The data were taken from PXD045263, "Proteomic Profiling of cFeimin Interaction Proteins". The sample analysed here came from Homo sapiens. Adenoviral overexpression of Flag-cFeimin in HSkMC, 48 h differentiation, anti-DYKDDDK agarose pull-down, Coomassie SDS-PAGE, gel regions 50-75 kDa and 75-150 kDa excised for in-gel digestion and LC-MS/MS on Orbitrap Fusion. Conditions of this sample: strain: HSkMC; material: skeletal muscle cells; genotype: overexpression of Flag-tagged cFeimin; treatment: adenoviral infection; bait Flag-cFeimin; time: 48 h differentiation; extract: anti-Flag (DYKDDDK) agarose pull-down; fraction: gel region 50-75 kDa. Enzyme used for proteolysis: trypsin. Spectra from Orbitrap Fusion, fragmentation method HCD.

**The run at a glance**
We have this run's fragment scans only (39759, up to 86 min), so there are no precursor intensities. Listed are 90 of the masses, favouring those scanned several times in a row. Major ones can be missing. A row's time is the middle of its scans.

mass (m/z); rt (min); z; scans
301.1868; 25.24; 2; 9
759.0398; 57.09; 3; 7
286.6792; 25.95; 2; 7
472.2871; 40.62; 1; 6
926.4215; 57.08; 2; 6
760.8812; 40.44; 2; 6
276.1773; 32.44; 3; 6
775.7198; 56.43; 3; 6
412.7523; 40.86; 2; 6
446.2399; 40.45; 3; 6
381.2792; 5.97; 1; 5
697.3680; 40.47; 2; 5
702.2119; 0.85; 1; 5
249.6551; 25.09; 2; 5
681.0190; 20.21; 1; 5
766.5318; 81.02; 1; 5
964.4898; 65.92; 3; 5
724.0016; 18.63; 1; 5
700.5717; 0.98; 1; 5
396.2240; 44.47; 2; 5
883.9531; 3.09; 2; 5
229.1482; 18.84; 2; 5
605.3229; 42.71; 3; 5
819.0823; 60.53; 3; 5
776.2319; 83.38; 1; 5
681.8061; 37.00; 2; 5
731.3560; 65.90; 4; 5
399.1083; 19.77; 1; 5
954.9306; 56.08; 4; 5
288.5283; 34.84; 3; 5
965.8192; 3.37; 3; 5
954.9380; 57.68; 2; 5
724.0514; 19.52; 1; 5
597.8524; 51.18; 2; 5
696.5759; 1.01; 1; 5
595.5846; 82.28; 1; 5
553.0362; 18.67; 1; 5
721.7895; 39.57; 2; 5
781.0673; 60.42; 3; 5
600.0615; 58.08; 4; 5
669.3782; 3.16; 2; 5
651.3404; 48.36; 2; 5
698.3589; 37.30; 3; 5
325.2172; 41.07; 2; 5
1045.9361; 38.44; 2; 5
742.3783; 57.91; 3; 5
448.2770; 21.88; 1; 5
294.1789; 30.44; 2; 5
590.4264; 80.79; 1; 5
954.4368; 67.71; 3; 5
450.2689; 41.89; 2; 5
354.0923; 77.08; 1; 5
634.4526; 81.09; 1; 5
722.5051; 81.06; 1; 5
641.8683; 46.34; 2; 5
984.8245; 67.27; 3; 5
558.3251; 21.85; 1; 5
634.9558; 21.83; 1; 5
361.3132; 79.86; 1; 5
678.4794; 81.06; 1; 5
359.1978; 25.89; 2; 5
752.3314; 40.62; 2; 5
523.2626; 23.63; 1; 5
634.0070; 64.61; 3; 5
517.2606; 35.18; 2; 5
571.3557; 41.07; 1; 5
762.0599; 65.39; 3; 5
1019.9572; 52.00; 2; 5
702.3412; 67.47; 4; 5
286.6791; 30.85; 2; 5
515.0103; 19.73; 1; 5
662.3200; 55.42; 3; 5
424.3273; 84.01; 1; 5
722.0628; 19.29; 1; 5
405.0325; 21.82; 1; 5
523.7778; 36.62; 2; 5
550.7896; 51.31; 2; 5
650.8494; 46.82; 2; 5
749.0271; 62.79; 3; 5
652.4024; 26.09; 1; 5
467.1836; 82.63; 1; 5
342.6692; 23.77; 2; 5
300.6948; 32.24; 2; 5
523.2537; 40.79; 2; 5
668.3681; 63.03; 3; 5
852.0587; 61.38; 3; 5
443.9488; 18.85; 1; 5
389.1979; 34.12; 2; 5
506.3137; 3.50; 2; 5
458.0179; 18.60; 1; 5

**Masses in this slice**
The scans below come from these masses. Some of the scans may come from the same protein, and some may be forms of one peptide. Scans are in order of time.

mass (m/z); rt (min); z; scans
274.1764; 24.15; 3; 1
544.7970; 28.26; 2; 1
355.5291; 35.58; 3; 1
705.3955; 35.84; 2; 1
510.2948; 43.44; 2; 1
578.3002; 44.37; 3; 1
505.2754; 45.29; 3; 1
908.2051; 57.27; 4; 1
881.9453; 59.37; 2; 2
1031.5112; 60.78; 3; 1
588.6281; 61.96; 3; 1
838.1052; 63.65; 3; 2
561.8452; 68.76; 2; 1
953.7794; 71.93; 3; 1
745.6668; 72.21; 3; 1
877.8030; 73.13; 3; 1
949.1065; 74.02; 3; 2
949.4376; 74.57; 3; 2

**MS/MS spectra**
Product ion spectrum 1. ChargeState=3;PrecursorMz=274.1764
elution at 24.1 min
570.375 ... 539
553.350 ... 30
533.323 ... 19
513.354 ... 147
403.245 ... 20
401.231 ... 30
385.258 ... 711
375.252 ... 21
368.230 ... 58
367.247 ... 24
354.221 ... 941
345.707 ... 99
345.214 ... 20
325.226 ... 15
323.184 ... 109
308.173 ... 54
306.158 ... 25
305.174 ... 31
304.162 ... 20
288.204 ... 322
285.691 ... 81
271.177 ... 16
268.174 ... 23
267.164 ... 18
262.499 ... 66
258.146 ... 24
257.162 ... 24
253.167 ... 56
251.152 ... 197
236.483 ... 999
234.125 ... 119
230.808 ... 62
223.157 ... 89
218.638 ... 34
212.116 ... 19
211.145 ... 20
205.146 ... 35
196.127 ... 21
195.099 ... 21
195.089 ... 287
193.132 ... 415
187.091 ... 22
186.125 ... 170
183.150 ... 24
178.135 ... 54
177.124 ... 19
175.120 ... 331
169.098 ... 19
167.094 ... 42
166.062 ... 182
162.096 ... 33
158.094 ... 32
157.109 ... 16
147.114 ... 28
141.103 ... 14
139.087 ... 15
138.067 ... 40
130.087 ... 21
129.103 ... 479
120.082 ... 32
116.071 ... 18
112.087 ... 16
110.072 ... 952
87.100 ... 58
Best hit: LHGKPIR
Match confidence: 0.99
Protein: Polypyrimidine tract-binding protein 1 (PTBP1, P26599)
Annotation:
175.12 → y1
288.20 → y2
385.26 → y3
193.13 → y3²⁺
513.35 → y4
570.38 → y5
285.69 → y5²⁺
354.22 → y6²⁺
236.48 → y6³⁺
251.15 → b2
308.17 → b3
218.64 → b4²⁺
533.32 → b5
267.16 → b5²⁺
157.11 → y1-H2O
158.09 → y1-NH3
271.18 → y2-NH3
367.25 → y3-H2O
368.23 → y3-NH3
553.35 → y5-NH3
345.71 → y6-NH3²⁺
223.16 → a2
268.17 → parent-H2O³⁺
167.09 → internal HG-CO
183.15 → internal PI-CO
186.13 → internal GK
195.09 → internal HG
211.15 → internal PI
323.18 → internal HGK
110.07 → immonium H
112.09 → immonium R-NH3

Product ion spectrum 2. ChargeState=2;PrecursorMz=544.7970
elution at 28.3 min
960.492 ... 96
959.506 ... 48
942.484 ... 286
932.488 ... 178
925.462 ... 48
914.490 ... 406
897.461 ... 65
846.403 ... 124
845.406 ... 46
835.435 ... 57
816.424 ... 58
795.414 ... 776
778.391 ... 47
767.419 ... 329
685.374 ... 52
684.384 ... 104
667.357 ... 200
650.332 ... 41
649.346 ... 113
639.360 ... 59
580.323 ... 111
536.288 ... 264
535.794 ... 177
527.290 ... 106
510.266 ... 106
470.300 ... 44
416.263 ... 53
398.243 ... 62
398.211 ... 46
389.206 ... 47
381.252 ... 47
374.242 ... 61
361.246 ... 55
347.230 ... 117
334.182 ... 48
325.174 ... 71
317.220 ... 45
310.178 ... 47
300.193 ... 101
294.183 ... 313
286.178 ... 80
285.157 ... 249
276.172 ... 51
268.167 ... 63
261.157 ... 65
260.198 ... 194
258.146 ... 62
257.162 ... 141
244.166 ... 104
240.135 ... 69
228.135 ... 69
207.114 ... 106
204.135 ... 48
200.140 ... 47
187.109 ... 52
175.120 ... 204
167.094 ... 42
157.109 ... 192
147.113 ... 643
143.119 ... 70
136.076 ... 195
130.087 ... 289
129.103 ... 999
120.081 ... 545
Best hit: RPPTAGSQFK
Match confidence: 0.99
Protein: Unconventional myosin-Ib (MYO1B, O43795)
Annotation:
147.11 → y1
294.18 → y2
835.44 → y8
932.49 → y9
580.32 → b6
667.36 → b7
334.18 → b7²⁺
795.41 → b8
398.21 → b8²⁺
942.48 → b9
129.10 → y1-H2O
130.09 → y1-NH3
276.17 → y2-H2O
649.35 → b7-H2O
650.33 → b7-NH3
325.17 → b7-H2O²⁺
778.39 → b8-NH3
389.21 → b8-H2O²⁺
925.46 → b9-NH3
639.36 → a7
767.42 → a8
914.49 → a9
535.79 → parent-H2O²⁺
536.29 → parent-NH3²⁺
120.08 → immonium F

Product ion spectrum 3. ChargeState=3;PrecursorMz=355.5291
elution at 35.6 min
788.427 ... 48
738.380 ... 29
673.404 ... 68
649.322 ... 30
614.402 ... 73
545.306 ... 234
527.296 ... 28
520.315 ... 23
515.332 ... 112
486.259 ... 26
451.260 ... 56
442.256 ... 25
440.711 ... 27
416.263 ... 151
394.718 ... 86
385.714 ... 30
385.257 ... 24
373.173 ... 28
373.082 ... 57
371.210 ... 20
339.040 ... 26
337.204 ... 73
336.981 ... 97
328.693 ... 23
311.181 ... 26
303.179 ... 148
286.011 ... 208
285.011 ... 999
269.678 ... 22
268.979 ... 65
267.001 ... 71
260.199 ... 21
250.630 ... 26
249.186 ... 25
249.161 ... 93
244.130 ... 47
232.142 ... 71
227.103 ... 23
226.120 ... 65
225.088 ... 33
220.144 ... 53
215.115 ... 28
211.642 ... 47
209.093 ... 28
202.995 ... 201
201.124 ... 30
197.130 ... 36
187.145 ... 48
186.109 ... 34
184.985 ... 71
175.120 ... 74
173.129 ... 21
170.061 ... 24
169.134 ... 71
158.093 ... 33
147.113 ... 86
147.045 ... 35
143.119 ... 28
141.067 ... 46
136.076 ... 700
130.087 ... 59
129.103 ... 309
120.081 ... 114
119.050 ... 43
Best hit: YLDKELAGR
Match confidence: 0.99
Protein: Golgi-associated PDZ and coiled-coil motif-containing protein (GOPC, Q9HD26)
Annotation:
175.12 → y1
232.14 → y2
303.18 → y3
416.26 → y4
545.31 → y5
673.40 → y6
337.20 → y6²⁺
788.43 → y7
394.72 → y7²⁺
451.26 → y8²⁺
649.32 → b5
158.09 → y1-NH3
215.12 → y2-NH3
527.30 → y5-H2O
328.69 → y6-NH3²⁺
385.71 → y7-H2O²⁺
442.26 → y8-H2O²⁺
249.16 → a2
373.17 → internal DKE
486.26 → internal LDKE
136.08 → immonium Y

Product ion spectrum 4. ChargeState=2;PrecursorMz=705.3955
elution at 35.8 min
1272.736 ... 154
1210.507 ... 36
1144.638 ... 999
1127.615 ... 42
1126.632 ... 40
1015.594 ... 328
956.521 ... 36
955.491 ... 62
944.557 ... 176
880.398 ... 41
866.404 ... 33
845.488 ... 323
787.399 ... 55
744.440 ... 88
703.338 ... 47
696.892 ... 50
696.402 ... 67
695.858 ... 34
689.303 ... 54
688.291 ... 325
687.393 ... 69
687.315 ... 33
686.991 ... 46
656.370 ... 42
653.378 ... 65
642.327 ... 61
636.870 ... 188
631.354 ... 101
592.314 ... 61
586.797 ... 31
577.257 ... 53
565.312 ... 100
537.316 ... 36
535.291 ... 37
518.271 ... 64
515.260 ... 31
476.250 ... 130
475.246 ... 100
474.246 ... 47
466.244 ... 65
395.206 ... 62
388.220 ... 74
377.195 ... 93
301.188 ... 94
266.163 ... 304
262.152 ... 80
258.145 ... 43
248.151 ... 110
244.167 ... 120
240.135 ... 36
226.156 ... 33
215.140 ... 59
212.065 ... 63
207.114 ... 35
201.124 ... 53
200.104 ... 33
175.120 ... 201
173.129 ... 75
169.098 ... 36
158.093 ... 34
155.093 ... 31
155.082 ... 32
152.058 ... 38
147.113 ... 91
Best hit: HKEAVTILSQQR
Match confidence: 0.99
Protein: Golgi-associated PDZ and coiled-coil motif-containing protein (GOPC, Q9HD26)
Annotation:
175.12 → y1
518.27 → y4
631.35 → y5
744.44 → y6
845.49 → y7
944.56 → y8
1015.59 → y9
1144.64 → y10
1272.74 → y11
636.87 → y11²⁺
266.16 → b2
395.21 → b3
466.24 → b4
565.31 → b5
158.09 → y1-NH3
1126.63 → y10-H2O
1127.62 → y10-NH3
248.15 → b2-H2O
377.20 → b3-H2O
537.32 → a5
696.89 → parent-NH3²⁺
173.13 → internal VT-CO
201.12 → internal VT
215.14 → internal TI
240.14 → internal KE-H2O
258.15 → internal KE

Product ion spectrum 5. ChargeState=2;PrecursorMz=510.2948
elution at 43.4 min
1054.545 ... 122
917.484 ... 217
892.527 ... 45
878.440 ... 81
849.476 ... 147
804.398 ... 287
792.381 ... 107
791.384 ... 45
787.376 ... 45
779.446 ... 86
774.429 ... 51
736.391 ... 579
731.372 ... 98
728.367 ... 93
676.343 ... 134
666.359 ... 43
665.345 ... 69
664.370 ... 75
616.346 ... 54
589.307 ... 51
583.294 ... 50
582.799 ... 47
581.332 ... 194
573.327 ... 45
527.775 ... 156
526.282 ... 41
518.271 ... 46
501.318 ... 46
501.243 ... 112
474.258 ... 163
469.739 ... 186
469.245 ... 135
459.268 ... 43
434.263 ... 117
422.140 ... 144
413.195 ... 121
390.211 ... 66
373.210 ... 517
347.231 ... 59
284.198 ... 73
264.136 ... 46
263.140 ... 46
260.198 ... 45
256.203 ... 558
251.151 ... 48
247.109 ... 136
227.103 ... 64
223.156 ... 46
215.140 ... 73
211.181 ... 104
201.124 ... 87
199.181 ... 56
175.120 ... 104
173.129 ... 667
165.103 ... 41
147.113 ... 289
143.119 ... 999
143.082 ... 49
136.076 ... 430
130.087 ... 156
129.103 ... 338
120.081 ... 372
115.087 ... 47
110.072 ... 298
Best hit: (cam)-LIYVTPEK
Match confidence: 0.85
Protein: ATP-dependent DNA helicase Q1 (RECQL, P46063) (or a close relative)
Annotation:
147.11 → y1
373.21 → y3
474.26 → y4
573.33 → y5
736.39 → y6
849.48 → y7
284.20 → b2
129.10 → y1-H2O
130.09 → y1-NH3
143.12 → a1
256.20 → a2
136.08 → immonium Y

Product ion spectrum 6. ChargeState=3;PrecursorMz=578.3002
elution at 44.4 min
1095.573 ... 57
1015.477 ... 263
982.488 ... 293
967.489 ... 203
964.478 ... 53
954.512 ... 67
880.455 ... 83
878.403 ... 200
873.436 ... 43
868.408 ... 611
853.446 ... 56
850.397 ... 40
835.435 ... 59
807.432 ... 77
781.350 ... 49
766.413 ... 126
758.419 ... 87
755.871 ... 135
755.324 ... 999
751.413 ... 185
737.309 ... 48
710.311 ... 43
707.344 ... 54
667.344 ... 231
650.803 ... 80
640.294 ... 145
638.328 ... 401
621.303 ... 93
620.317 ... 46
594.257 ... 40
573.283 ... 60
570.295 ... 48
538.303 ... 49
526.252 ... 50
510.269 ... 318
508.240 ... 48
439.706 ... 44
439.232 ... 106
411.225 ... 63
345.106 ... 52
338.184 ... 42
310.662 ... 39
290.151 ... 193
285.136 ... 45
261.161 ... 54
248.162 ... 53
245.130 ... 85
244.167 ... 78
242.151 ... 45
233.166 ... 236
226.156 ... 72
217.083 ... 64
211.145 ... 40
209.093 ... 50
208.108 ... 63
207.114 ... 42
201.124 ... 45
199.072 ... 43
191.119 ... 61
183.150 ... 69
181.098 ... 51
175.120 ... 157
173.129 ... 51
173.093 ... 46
Best hit: KPSPQEVSELQATYR
Match confidence: 0.99
Protein: Activating signal cointegrator 1 (TRIP4, Q15650)
Annotation:
175.12 → y1
338.18 → y2
439.23 → y3
510.27 → y4
638.33 → y5
751.41 → y6
880.46 → y7
967.49 → y8
226.16 → b2
538.30 → b5
667.34 → b6
766.41 → b7
853.45 → b8
982.49 → b9
1095.57 → b10
620.32 → y5-H2O
621.30 → y5-NH3
310.66 → y5-H2O²⁺
835.44 → b8-H2O
964.48 → b9-H2O

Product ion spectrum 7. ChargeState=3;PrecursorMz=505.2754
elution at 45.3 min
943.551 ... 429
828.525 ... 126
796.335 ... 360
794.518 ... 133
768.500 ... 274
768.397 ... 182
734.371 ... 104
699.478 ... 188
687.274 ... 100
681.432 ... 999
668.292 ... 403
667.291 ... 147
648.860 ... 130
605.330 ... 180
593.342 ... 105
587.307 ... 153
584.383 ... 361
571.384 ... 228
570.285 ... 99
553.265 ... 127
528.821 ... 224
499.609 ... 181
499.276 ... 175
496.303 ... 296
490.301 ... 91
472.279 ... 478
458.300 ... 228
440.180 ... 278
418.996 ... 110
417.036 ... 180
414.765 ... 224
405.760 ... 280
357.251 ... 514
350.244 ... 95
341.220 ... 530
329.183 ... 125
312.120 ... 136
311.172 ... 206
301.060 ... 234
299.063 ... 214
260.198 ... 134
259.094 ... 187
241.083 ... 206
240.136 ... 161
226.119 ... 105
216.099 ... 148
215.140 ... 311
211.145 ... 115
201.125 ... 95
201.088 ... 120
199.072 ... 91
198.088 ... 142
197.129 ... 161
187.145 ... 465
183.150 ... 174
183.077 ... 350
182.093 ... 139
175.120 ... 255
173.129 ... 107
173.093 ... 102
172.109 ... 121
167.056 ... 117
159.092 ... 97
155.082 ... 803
Best hit: QAEELN(deam)EKLTPLK
Match confidence: 0.99
Protein: ATP-dependent DNA helicase Q1 (RECQL, P46063)
Annotation:
260.20 → y2
357.25 → y3
458.30 → y4
571.38 → y5
699.48 → y6
350.24 → y6²⁺
828.53 → y7
414.77 → y7²⁺
943.55 → y8
472.28 → y8²⁺
528.82 → y9²⁺
593.34 → y10²⁺
405.76 → y7-H2O²⁺
648.86 → y11-H2O²⁺
182.09 → b2-H2O
183.08 → b2-NH3
312.12 → b3-NH3
440.18 → b4-H2O
553.27 → b5-H2O
668.29 → b6-H2O
570.29 → b10-H2O²⁺
172.11 → a2
499.28 → parent-H2O³⁺
499.61 → parent-H2O³⁺+i

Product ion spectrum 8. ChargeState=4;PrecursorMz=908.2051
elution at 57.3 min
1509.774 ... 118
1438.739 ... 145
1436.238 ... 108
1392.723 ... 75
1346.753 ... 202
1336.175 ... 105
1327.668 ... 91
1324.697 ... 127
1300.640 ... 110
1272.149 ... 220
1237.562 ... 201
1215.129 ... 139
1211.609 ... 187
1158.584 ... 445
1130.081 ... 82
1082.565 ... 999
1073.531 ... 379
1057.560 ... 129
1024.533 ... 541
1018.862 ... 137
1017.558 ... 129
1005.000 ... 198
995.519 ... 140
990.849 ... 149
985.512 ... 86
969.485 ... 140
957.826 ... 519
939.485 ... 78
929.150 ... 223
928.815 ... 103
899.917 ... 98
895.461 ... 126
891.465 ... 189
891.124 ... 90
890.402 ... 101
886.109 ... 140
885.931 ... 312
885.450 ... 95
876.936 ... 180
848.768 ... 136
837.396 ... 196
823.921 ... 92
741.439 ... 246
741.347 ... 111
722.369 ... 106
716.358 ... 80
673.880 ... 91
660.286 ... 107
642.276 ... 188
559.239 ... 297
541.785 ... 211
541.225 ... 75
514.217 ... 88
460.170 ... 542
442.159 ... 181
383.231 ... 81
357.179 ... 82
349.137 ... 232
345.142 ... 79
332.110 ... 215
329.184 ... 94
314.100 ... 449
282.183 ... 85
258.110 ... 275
Best hit: DSEQVTVSLQNLGIHAGAYHANLEPEDKTTVHR
Match confidence: 0.99
Protein: ATP-dependent DNA helicase Q1 (RECQL, P46063)
Annotation:
741.44 → y6
985.51 → y8
1082.57 → y9
541.79 → y9²⁺
1211.61 → y10
1324.70 → y11
1438.74 → y12
1509.77 → y13
823.92 → y14²⁺
969.49 → y17²⁺
1005.00 → y18²⁺
1073.53 → y19²⁺
1130.08 → y20²⁺
1158.58 → y21²⁺
1215.13 → y22²⁺
1272.15 → y23²⁺
1336.18 → y24²⁺
891.12 → y24³⁺
1392.72 → y25²⁺
928.82 → y25³⁺
1436.24 → y26²⁺
957.83 → y26³⁺
990.85 → y27³⁺
1024.53 → y28³⁺
1057.56 → y29³⁺
332.11 → b3
460.17 → b4
559.24 → b5
660.29 → b6
1327.67 → y24-NH3²⁺
314.10 → b3-H2O
442.16 → b4-H2O
541.23 → b5-H2O
642.28 → b6-H2O
741.35 → b7-H2O
258.11 → internal EQ
329.18 → internal QVT
345.14 → internal SEQ
357.18 → internal EQV
891.47 → y24³⁺+i
929.15 → y25³⁺+i

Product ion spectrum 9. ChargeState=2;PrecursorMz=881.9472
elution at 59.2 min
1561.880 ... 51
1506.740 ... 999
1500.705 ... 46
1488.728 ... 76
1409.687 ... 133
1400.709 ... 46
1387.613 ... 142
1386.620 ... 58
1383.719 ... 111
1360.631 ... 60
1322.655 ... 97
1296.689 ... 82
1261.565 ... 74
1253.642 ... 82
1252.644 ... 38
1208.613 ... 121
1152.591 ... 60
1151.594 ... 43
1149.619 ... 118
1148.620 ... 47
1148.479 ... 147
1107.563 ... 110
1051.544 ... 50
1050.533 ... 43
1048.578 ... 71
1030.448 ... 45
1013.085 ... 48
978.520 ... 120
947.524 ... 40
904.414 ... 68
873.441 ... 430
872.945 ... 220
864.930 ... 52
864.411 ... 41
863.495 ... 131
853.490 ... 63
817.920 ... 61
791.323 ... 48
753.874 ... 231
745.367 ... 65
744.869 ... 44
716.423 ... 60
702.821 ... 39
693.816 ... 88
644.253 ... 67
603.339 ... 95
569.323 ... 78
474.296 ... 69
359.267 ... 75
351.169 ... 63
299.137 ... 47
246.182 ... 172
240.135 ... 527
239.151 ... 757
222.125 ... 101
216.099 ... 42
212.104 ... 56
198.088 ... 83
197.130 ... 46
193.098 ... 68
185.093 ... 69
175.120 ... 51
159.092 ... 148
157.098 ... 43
Best hit: QKPSNTEDFIEDIVK
Match confidence: 0.99
Protein: ATP-dependent DNA helicase Q1 (RECQL, P46063)
Annotation:
246.18 → y2
359.27 → y3
474.30 → y4
603.34 → y5
716.42 → y6
863.50 → y7
978.52 → y8
1107.56 → y9
1208.61 → y10
1322.66 → y11
1409.69 → y12
1506.74 → y13
753.87 → y13²⁺
817.92 → y14²⁺
702.82 → b12²⁺
1488.73 → y13-H2O
744.87 → y13-H2O²⁺
745.37 → y13-NH3²⁺
239.15 → b2-H2O
240.14 → b2-NH3
1030.45 → b9-NH3
1386.62 → b12-H2O
1387.61 → b12-NH3
693.82 → b12-H2O²⁺
1500.71 → b13-NH3
872.95 → parent-H2O²⁺
873.44 → parent-NH3²⁺
157.10 → internal PS-CO
185.09 → internal PS
198.09 → internal NT-H2O
216.10 → internal NT
299.14 → internal PSN
644.25 → internal PSNTED

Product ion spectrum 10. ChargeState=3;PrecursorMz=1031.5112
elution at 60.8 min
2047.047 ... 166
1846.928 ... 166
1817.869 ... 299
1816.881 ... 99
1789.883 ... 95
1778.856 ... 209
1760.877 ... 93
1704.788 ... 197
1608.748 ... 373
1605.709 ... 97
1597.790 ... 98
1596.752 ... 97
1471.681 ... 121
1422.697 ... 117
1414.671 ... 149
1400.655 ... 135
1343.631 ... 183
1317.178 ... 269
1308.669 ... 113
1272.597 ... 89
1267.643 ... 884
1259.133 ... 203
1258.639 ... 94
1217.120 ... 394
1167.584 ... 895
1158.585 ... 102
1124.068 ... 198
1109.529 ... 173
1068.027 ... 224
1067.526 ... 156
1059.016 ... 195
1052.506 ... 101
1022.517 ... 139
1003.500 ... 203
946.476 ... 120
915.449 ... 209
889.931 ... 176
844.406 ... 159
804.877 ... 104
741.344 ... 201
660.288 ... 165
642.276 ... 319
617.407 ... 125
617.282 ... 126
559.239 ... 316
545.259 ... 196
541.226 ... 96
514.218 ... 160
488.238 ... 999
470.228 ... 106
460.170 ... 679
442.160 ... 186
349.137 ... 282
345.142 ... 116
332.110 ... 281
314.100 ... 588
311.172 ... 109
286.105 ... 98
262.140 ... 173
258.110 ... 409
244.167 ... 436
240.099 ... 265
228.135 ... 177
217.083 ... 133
Best hit: DSEQVTVSLQNLGIHAGAYH(cam)ANLEPEDK
Match confidence: 0.40
Protein: ATP-dependent DNA helicase Q1 (RECQL, P46063), if the peptide is right
Annotation:
262.14 → y2
488.24 → y4
617.28 → y5
844.41 → y7
915.45 → y8
1109.53 → y9
1272.60 → y10
1343.63 → y11
1400.66 → y12
1471.68 → y13
1608.75 → y14
804.88 → y14²⁺
1778.86 → y16
889.93 → y16²⁺
946.48 → y17²⁺
1003.50 → y18²⁺
1067.53 → y19²⁺
1124.07 → y20²⁺
1167.58 → y21²⁺
1217.12 → y22²⁺
1267.64 → y23²⁺
1317.18 → y24²⁺
332.11 → b3
460.17 → b4
559.24 → b5
660.29 → b6
470.23 → y4-H2O
1059.02 → y19-NH3²⁺
1158.59 → y21-H2O²⁺
1258.64 → y23-H2O²⁺
1259.13 → y23-NH3²⁺
1308.67 → y24-NH3²⁺
314.10 → b3-H2O
442.16 → b4-H2O
541.23 → b5-H2O
642.28 → b6-H2O
741.34 → b7-H2O
217.08 → internal SE
228.14 → internal QV
240.10 → internal EQ-H2O
258.11 → internal EQ
345.14 → internal SEQ
1068.03 → y19²⁺+i

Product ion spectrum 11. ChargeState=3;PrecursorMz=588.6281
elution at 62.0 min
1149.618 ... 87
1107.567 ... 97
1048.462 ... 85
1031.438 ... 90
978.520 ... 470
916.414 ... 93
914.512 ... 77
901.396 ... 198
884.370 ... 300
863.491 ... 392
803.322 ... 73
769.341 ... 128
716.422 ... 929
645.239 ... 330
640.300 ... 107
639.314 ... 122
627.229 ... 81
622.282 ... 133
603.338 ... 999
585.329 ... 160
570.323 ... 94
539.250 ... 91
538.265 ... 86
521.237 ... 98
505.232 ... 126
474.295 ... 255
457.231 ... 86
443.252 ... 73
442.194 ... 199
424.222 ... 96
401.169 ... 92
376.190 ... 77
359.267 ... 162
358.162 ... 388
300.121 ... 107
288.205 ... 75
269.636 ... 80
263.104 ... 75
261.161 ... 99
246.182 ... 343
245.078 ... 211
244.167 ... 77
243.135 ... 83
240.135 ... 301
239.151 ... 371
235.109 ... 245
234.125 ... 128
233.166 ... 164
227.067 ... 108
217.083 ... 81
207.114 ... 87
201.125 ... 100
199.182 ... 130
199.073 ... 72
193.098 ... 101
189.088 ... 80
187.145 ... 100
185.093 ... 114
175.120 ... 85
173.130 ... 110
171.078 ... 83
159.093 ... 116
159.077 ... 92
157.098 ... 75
Relative to scan 9, the neutral mass is about 0.98 Da heavier. Shared peaks include that scan's y2, y3, y4, y5, y6, y7, y8 and y9.
Best hit: QKPSN(deam)TEDFIEDIVK
Match confidence: 0.95
Protein: ATP-dependent DNA helicase Q1 (RECQL, P46063)
Annotation:
246.18 → y2
359.27 → y3
474.30 → y4
603.34 → y5
716.42 → y6
863.49 → y7
978.52 → y8
1107.57 → y9
901.40 → b8
1048.46 → b9
585.33 → y5-H2O
239.15 → b2-H2O
240.14 → b2-NH3
424.22 → b4-NH3
538.27 → b5-H2O
539.25 → b5-NH3
269.64 → b5-H2O²⁺
639.31 → b6-H2O
640.30 → b6-NH3
769.34 → b7-NH3
884.37 → b8-NH3
442.19 → b8-H2O²⁺
1031.44 → b9-NH3
157.10 → internal PS-CO
185.09 → internal PS
189.09 → internal N(deam)T-CO
199.07 → internal N(deam)T-H2O
217.08 → internal N(deam)T
227.07 → internal ED-H2O
233.17 → internal FI-CO
235.11 → internal DF-CO
243.14 → internal IE
245.08 → internal ED
261.16 → internal FI
263.10 → internal DF
300.12 → internal PSN(deam)
358.16 → internal IED
376.19 → internal DFI
401.17 → internal PSN(deam)T
457.23 → internal EDIV
505.23 → internal EDFI
645.24 → internal PSN(deam)TED

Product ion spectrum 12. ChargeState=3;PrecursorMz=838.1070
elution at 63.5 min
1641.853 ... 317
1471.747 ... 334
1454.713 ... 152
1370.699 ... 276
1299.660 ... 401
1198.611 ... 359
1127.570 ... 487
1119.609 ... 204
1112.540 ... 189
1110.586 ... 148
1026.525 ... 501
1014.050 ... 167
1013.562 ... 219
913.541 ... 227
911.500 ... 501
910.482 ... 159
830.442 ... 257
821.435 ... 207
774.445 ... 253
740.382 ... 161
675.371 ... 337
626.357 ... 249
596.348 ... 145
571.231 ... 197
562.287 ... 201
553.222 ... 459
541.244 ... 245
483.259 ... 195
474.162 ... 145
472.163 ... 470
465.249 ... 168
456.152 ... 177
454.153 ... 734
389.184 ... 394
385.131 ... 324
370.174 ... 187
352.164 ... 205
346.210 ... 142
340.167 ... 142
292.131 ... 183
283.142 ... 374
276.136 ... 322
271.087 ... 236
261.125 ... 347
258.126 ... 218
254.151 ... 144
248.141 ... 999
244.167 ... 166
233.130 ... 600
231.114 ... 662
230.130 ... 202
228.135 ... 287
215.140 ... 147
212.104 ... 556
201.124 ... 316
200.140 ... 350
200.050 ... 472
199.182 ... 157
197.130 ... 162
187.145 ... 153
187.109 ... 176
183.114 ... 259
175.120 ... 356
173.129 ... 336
Best hit: QFPNASLIGLTATATN(deam)HVLTDAQK
Match confidence: 0.99
Protein: ATP-dependent DNA helicase Q1 (RECQL, P46063)
Annotation:
346.21 → y3
562.29 → y5
675.37 → y6
774.45 → y7
911.50 → y8
1026.53 → y9
1127.57 → y10
1198.61 → y11
1299.66 → y12
1370.70 → y13
1471.75 → y14
1641.85 → y16
821.44 → y16²⁺
276.14 → b2
1454.71 → y14-NH3
258.13 → b2-H2O
541.24 → b5-NH3
740.38 → b7-H2O
910.48 → b9-H2O
248.14 → a2
283.14 → internal PNA
352.16 → internal N(deam)HV
370.17 → internal PNAS
465.25 → internal N(deam)HVL
483.26 → internal PNASL
596.35 → internal PNASLI

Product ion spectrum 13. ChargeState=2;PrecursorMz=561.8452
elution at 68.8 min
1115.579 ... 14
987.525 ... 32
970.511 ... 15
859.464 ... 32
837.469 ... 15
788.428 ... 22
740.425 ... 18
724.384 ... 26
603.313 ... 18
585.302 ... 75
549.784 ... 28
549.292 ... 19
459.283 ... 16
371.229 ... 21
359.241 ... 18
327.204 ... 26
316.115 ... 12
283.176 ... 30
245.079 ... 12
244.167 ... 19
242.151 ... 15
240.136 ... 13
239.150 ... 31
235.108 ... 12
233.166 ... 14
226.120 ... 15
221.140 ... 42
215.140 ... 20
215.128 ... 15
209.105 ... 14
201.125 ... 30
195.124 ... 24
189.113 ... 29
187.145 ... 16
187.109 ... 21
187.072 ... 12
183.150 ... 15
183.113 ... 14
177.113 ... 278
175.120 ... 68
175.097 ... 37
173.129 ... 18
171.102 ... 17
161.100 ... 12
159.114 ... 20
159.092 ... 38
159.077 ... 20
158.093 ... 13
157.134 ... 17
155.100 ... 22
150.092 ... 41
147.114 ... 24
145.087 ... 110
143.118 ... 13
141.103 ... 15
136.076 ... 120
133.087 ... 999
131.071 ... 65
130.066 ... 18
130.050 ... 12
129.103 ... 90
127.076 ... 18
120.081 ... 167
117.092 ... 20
Best hit: unknown

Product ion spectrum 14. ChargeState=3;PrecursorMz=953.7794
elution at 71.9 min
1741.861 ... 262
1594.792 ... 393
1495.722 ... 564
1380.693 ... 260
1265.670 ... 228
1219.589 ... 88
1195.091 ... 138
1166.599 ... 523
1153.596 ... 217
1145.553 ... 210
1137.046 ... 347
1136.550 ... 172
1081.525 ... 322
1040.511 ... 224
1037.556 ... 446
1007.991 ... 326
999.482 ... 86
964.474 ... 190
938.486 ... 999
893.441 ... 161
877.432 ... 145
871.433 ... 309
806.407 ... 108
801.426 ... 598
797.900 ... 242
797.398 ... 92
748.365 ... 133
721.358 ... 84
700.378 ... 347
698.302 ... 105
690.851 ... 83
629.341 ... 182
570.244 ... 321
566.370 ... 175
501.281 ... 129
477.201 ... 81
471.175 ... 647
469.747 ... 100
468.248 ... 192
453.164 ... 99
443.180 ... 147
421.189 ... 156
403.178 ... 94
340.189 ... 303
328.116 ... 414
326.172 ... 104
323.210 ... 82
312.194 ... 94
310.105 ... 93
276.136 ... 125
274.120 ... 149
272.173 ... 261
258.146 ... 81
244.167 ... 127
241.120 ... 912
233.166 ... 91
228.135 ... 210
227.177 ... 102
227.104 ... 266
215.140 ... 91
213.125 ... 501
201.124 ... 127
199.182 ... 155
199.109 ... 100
Best hit: DDPE(me)VQFSWFVDDVEVHTAQTQPR
Match confidence: 0.85
Annotation:
272.17 → y2
501.28 → y4
629.34 → y5
700.38 → y6
801.43 → y7
938.49 → y8
469.75 → y8²⁺
1037.56 → y9
1166.60 → y10
1265.67 → y11
1380.69 → y12
690.85 → y12²⁺
1495.72 → y13
748.37 → y13²⁺
1594.79 → y14
797.90 → y14²⁺
1741.86 → y15
871.43 → y15²⁺
964.47 → y16²⁺
1007.99 → y17²⁺
1081.53 → y18²⁺
1145.55 → y19²⁺
1195.09 → y20²⁺
328.12 → b3
471.18 → b4
570.24 → b5
698.30 → b6
999.48 → y17-NH3²⁺
1136.55 → y19-H2O²⁺
1137.05 → y19-NH3²⁺
310.11 → b3-H2O
453.16 → b4-H2O
443.18 → a4
213.13 → internal PE(me)-CO
228.14 → internal VQ
241.12 → internal PE(me)
274.12 → internal SW
276.14 → internal QF
340.19 → internal PE(me)V
403.18 → internal FSW-H2O
421.19 → internal FSW
468.25 → internal PE(me)VQ
477.20 → internal FVDD

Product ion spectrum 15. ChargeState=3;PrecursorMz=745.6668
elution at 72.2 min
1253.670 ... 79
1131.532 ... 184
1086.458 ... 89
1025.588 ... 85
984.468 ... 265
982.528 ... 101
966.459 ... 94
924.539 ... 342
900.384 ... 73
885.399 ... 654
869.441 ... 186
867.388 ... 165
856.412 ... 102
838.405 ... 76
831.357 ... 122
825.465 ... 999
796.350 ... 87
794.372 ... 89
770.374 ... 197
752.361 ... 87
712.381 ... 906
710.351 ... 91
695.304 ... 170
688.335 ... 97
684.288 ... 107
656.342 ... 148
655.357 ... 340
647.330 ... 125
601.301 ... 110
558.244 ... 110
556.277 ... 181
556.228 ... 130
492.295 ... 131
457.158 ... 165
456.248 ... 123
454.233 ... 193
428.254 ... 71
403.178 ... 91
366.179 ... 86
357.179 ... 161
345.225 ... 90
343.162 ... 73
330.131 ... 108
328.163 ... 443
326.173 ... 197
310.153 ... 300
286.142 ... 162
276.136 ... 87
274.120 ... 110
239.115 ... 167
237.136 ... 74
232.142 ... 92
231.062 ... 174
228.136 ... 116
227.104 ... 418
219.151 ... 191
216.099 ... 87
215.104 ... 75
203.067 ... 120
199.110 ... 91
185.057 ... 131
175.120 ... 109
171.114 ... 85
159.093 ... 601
Best hit: DDPEVQFSWFVDDVEVHTA
Match confidence: 0.99
Annotation:
328.16 → y3
556.28 → y5
770.37 → y7
885.40 → y8
984.47 → y9
1131.53 → y10
231.06 → b2
457.16 → b4
556.23 → b5
684.29 → b6
831.36 → b7
310.15 → y3-H2O
752.36 → y7-H2O
867.39 → y8-H2O
966.46 → y9-H2O
900.38 → b8-H2O
1086.46 → b9-H2O
203.07 → a2
326.17 → internal PEV
330.13 → internal VDD
357.18 → internal EVQ
366.18 → internal EVH
454.23 → internal PEVQ
601.30 → internal PEVQF
688.34 → internal PEVQFS
159.09 → immonium W

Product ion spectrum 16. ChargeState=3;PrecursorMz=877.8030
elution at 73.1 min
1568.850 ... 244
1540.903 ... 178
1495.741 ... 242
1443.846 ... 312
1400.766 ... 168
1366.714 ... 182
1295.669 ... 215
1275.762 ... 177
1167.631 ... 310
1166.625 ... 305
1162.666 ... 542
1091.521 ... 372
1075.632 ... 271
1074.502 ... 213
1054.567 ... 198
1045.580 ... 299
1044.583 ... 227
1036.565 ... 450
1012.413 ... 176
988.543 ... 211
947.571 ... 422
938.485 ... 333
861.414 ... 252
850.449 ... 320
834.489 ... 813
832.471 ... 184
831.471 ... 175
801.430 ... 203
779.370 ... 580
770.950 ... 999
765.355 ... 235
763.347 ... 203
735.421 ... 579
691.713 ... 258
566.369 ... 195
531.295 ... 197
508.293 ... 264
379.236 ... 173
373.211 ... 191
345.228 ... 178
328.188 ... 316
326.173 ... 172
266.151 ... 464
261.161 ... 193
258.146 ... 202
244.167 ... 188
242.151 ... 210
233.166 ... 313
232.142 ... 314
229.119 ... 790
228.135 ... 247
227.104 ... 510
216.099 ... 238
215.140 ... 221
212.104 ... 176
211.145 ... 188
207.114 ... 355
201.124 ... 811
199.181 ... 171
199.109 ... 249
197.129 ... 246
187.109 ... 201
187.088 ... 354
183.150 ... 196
Best hit: FFGPNAEISQPPALSQLVNLYLGR
Match confidence: 0.99
Protein: Ribosome quality control complex subunit TCF25 (TCF25, Q9BQ70)
Annotation:
232.14 → y2
345.23 → y3
508.29 → y4
735.42 → y6
834.49 → y7
947.57 → y8
1075.63 → y9
1162.67 → y10
1275.76 → y11
1443.85 → y13
1540.90 → y14
770.95 → y14²⁺
763.35 → b7
1091.52 → b10
1074.50 → b10-NH3
266.15 → internal PPA
379.24 → internal PPAL

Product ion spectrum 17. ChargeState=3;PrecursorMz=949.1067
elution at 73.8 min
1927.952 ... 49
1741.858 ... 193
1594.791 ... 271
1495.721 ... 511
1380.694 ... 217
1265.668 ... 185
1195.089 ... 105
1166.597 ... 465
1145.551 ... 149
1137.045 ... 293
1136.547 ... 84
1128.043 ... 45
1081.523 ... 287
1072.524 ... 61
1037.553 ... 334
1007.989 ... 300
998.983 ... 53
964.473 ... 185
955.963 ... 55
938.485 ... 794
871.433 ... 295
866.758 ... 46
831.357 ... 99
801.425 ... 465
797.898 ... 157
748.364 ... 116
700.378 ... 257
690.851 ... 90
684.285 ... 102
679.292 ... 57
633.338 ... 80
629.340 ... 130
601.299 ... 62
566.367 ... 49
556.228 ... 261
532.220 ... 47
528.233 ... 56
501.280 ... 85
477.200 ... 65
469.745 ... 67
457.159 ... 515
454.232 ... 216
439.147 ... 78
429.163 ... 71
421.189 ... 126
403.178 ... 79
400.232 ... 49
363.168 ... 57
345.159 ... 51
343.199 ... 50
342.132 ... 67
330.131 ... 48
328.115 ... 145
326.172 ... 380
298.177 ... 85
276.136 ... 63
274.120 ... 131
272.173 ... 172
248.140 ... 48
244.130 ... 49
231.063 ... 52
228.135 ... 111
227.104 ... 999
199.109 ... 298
Compared with scan 14, this peptide measures about 14.02 Da lighter. Recurring here: that scan's y14²⁺, y15, y15²⁺, y16²⁺, y17²⁺, y18²⁺, y19²⁺ and y20²⁺. Moved by the same mass: that scan's b4 to 457.16, b5 to 556.23, b6 to 684.29.
Best hit: DDPEVQFSWFVDDVEVHTAQTQPR
Match confidence: 0.99
Annotation:
272.17 → y2
400.23 → y3
501.28 → y4
629.34 → y5
700.38 → y6
801.43 → y7
938.49 → y8
469.75 → y8²⁺
1037.55 → y9
1166.60 → y10
1265.67 → y11
633.34 → y11²⁺
1380.69 → y12
690.85 → y12²⁺
1495.72 → y13
748.36 → y13²⁺
1594.79 → y14
797.90 → y14²⁺
1741.86 → y15
871.43 → y15²⁺
1927.95 → y16
964.47 → y16²⁺
1007.99 → y17²⁺
1081.52 → y18²⁺
1145.55 → y19²⁺
1195.09 → y20²⁺
231.06 → b2
328.12 → b3
457.16 → b4
556.23 → b5
684.29 → b6
831.36 → b7
955.96 → y16-NH3²⁺
998.98 → y17-H2O²⁺
1072.52 → y18-H2O²⁺
1136.55 → y19-H2O²⁺
1137.05 → y19-NH3²⁺
439.15 → b4-H2O
429.16 → a4
528.23 → a5
199.11 → internal PE-CO
227.10 → internal PE
228.14 → internal VQ
248.14 → internal QF-CO
274.12 → internal SW
276.14 → internal QF
326.17 → internal PEV
330.13 → internal VDD
342.13 → internal DPE
345.16 → internal QFS-H2O
363.17 → internal QFS
403.18 → internal FSW-H2O
421.19 → internal FSW
454.23 → internal PEVQ
477.20 → internal FVDD
601.30 → internal PEVQF

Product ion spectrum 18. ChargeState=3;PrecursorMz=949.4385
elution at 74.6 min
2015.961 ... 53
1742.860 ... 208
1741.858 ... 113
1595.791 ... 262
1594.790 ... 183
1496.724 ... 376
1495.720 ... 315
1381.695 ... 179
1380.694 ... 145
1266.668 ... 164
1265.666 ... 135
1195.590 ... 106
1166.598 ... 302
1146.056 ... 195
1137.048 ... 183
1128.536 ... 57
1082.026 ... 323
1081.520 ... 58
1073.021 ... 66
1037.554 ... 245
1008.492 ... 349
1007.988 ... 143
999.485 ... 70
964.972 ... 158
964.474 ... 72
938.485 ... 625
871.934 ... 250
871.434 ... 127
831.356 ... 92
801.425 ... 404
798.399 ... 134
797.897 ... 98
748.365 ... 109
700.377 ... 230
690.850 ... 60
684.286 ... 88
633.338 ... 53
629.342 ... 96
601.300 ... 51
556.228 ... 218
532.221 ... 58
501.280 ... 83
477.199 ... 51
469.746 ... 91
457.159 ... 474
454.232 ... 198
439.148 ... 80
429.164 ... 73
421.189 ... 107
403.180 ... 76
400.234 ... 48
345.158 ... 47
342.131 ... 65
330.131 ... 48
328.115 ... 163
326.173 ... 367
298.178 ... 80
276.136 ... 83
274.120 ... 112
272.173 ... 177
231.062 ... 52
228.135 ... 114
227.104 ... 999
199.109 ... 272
Best hit: DDPEVQFSWFVDDVEVHTAQTQPR picked at isotope +1
Match confidence: 0.80
Annotation:
272.17 → y2
400.23 → y3
501.28 → y4
629.34 → y5
700.38 → y6
801.43 → y7
938.49 → y8
469.75 → y8²⁺
1037.55 → y9
1166.60 → y10
1265.67 → y11
633.34 → y11²⁺
1380.69 → y12
690.85 → y12²⁺
1495.72 → y13
748.37 → y13²⁺
1594.79 → y14
797.90 → y14²⁺
1741.86 → y15
871.43 → y15²⁺
964.47 → y16²⁺
1007.99 → y17²⁺
1081.52 → y18²⁺
231.06 → b2
328.12 → b3
457.16 → b4
556.23 → b5
684.29 → b6
831.36 → b7
999.49 → y17-NH3²⁺
1137.05 → y19-NH3²⁺
439.15 → b4-H2O
429.16 → a4
199.11 → internal PE-CO
227.10 → internal PE
228.14 → internal VQ
274.12 → internal SW
276.14 → internal QF
326.17 → internal PEV
330.13 → internal VDD
342.13 → internal DPE
403.18 → internal FSW-H2O
421.19 → internal FSW
454.23 → internal PEVQ
477.20 → internal FVDD
601.30 → internal PEVQF
798.40 → y14²⁺+i
871.93 → y15²⁺+i
964.97 → y16²⁺+i
1008.49 → y17²⁺+i
1082.03 → y18²⁺+i
1266.67 → y11+i
1381.70 → y12+i
1496.72 → y13+i
1595.79 → y14+i
1742.86 → y15+i

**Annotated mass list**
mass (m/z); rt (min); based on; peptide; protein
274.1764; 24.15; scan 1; LHGKPIR; PTBP1
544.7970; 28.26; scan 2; RPPTAGSQFK; MYO1B
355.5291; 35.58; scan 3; YLDKELAGR; GOPC
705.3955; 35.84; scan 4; HKEAVTILSQQR; GOPC
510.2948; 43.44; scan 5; (cam)-LIYVTPEK; RECQL (or a close relative)
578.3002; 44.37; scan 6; KPSPQEVSELQATYR; TRIP4
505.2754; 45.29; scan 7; QAEELN(deam)EKLTPLK; RECQL
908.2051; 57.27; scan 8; DSEQVTVSLQNLGIHAGAYHANLEPEDKTTVHR; RECQL
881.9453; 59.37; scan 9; QKPSNTEDFIEDIVK; RECQL
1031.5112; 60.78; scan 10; DSEQVTVSLQNLGIHAGAYH(cam)ANLEPEDK (only a guess); RECQL, if the peptide is right
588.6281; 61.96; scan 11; QKPSN(deam)TEDFIEDIVK; RECQL
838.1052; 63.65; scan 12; QFPNASLIGLTATATN(deam)HVLTDAQK; RECQL
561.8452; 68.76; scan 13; no label; -
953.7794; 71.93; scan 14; DDPE(me)VQFSWFVDDVEVHTAQTQPR; -
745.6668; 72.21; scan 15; DDPEVQFSWFVDDVEVHTA; -
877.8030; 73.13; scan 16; FFGPNAEISQPPALSQLVNLYLGR; TCF25
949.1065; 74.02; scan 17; DDPEVQFSWFVDDVEVHTAQTQPR; -
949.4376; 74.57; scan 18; DDPEVQFSWFVDDVEVHTAQTQPR picked at isotope +1 (uncertain); -

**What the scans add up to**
- Scans 3 and 4: 2 peptides of Golgi-associated PDZ and coiled-coil motif-containing protein (GOPC, Q9HD26). These scans cover residues 209-217 and 349-360 of its 462 residues.
- Scans 5, 7, 8, 9, 11 and 12: 5 peptides of ATP-dependent DNA helicase Q1 (RECQL, P46063). These scans cover residues 186-193, 244-267, 292-306, 326-358 and 502-514 of its 649 residues. 1 of the peptides could also come from a close relative. Scan 10 may belong here too.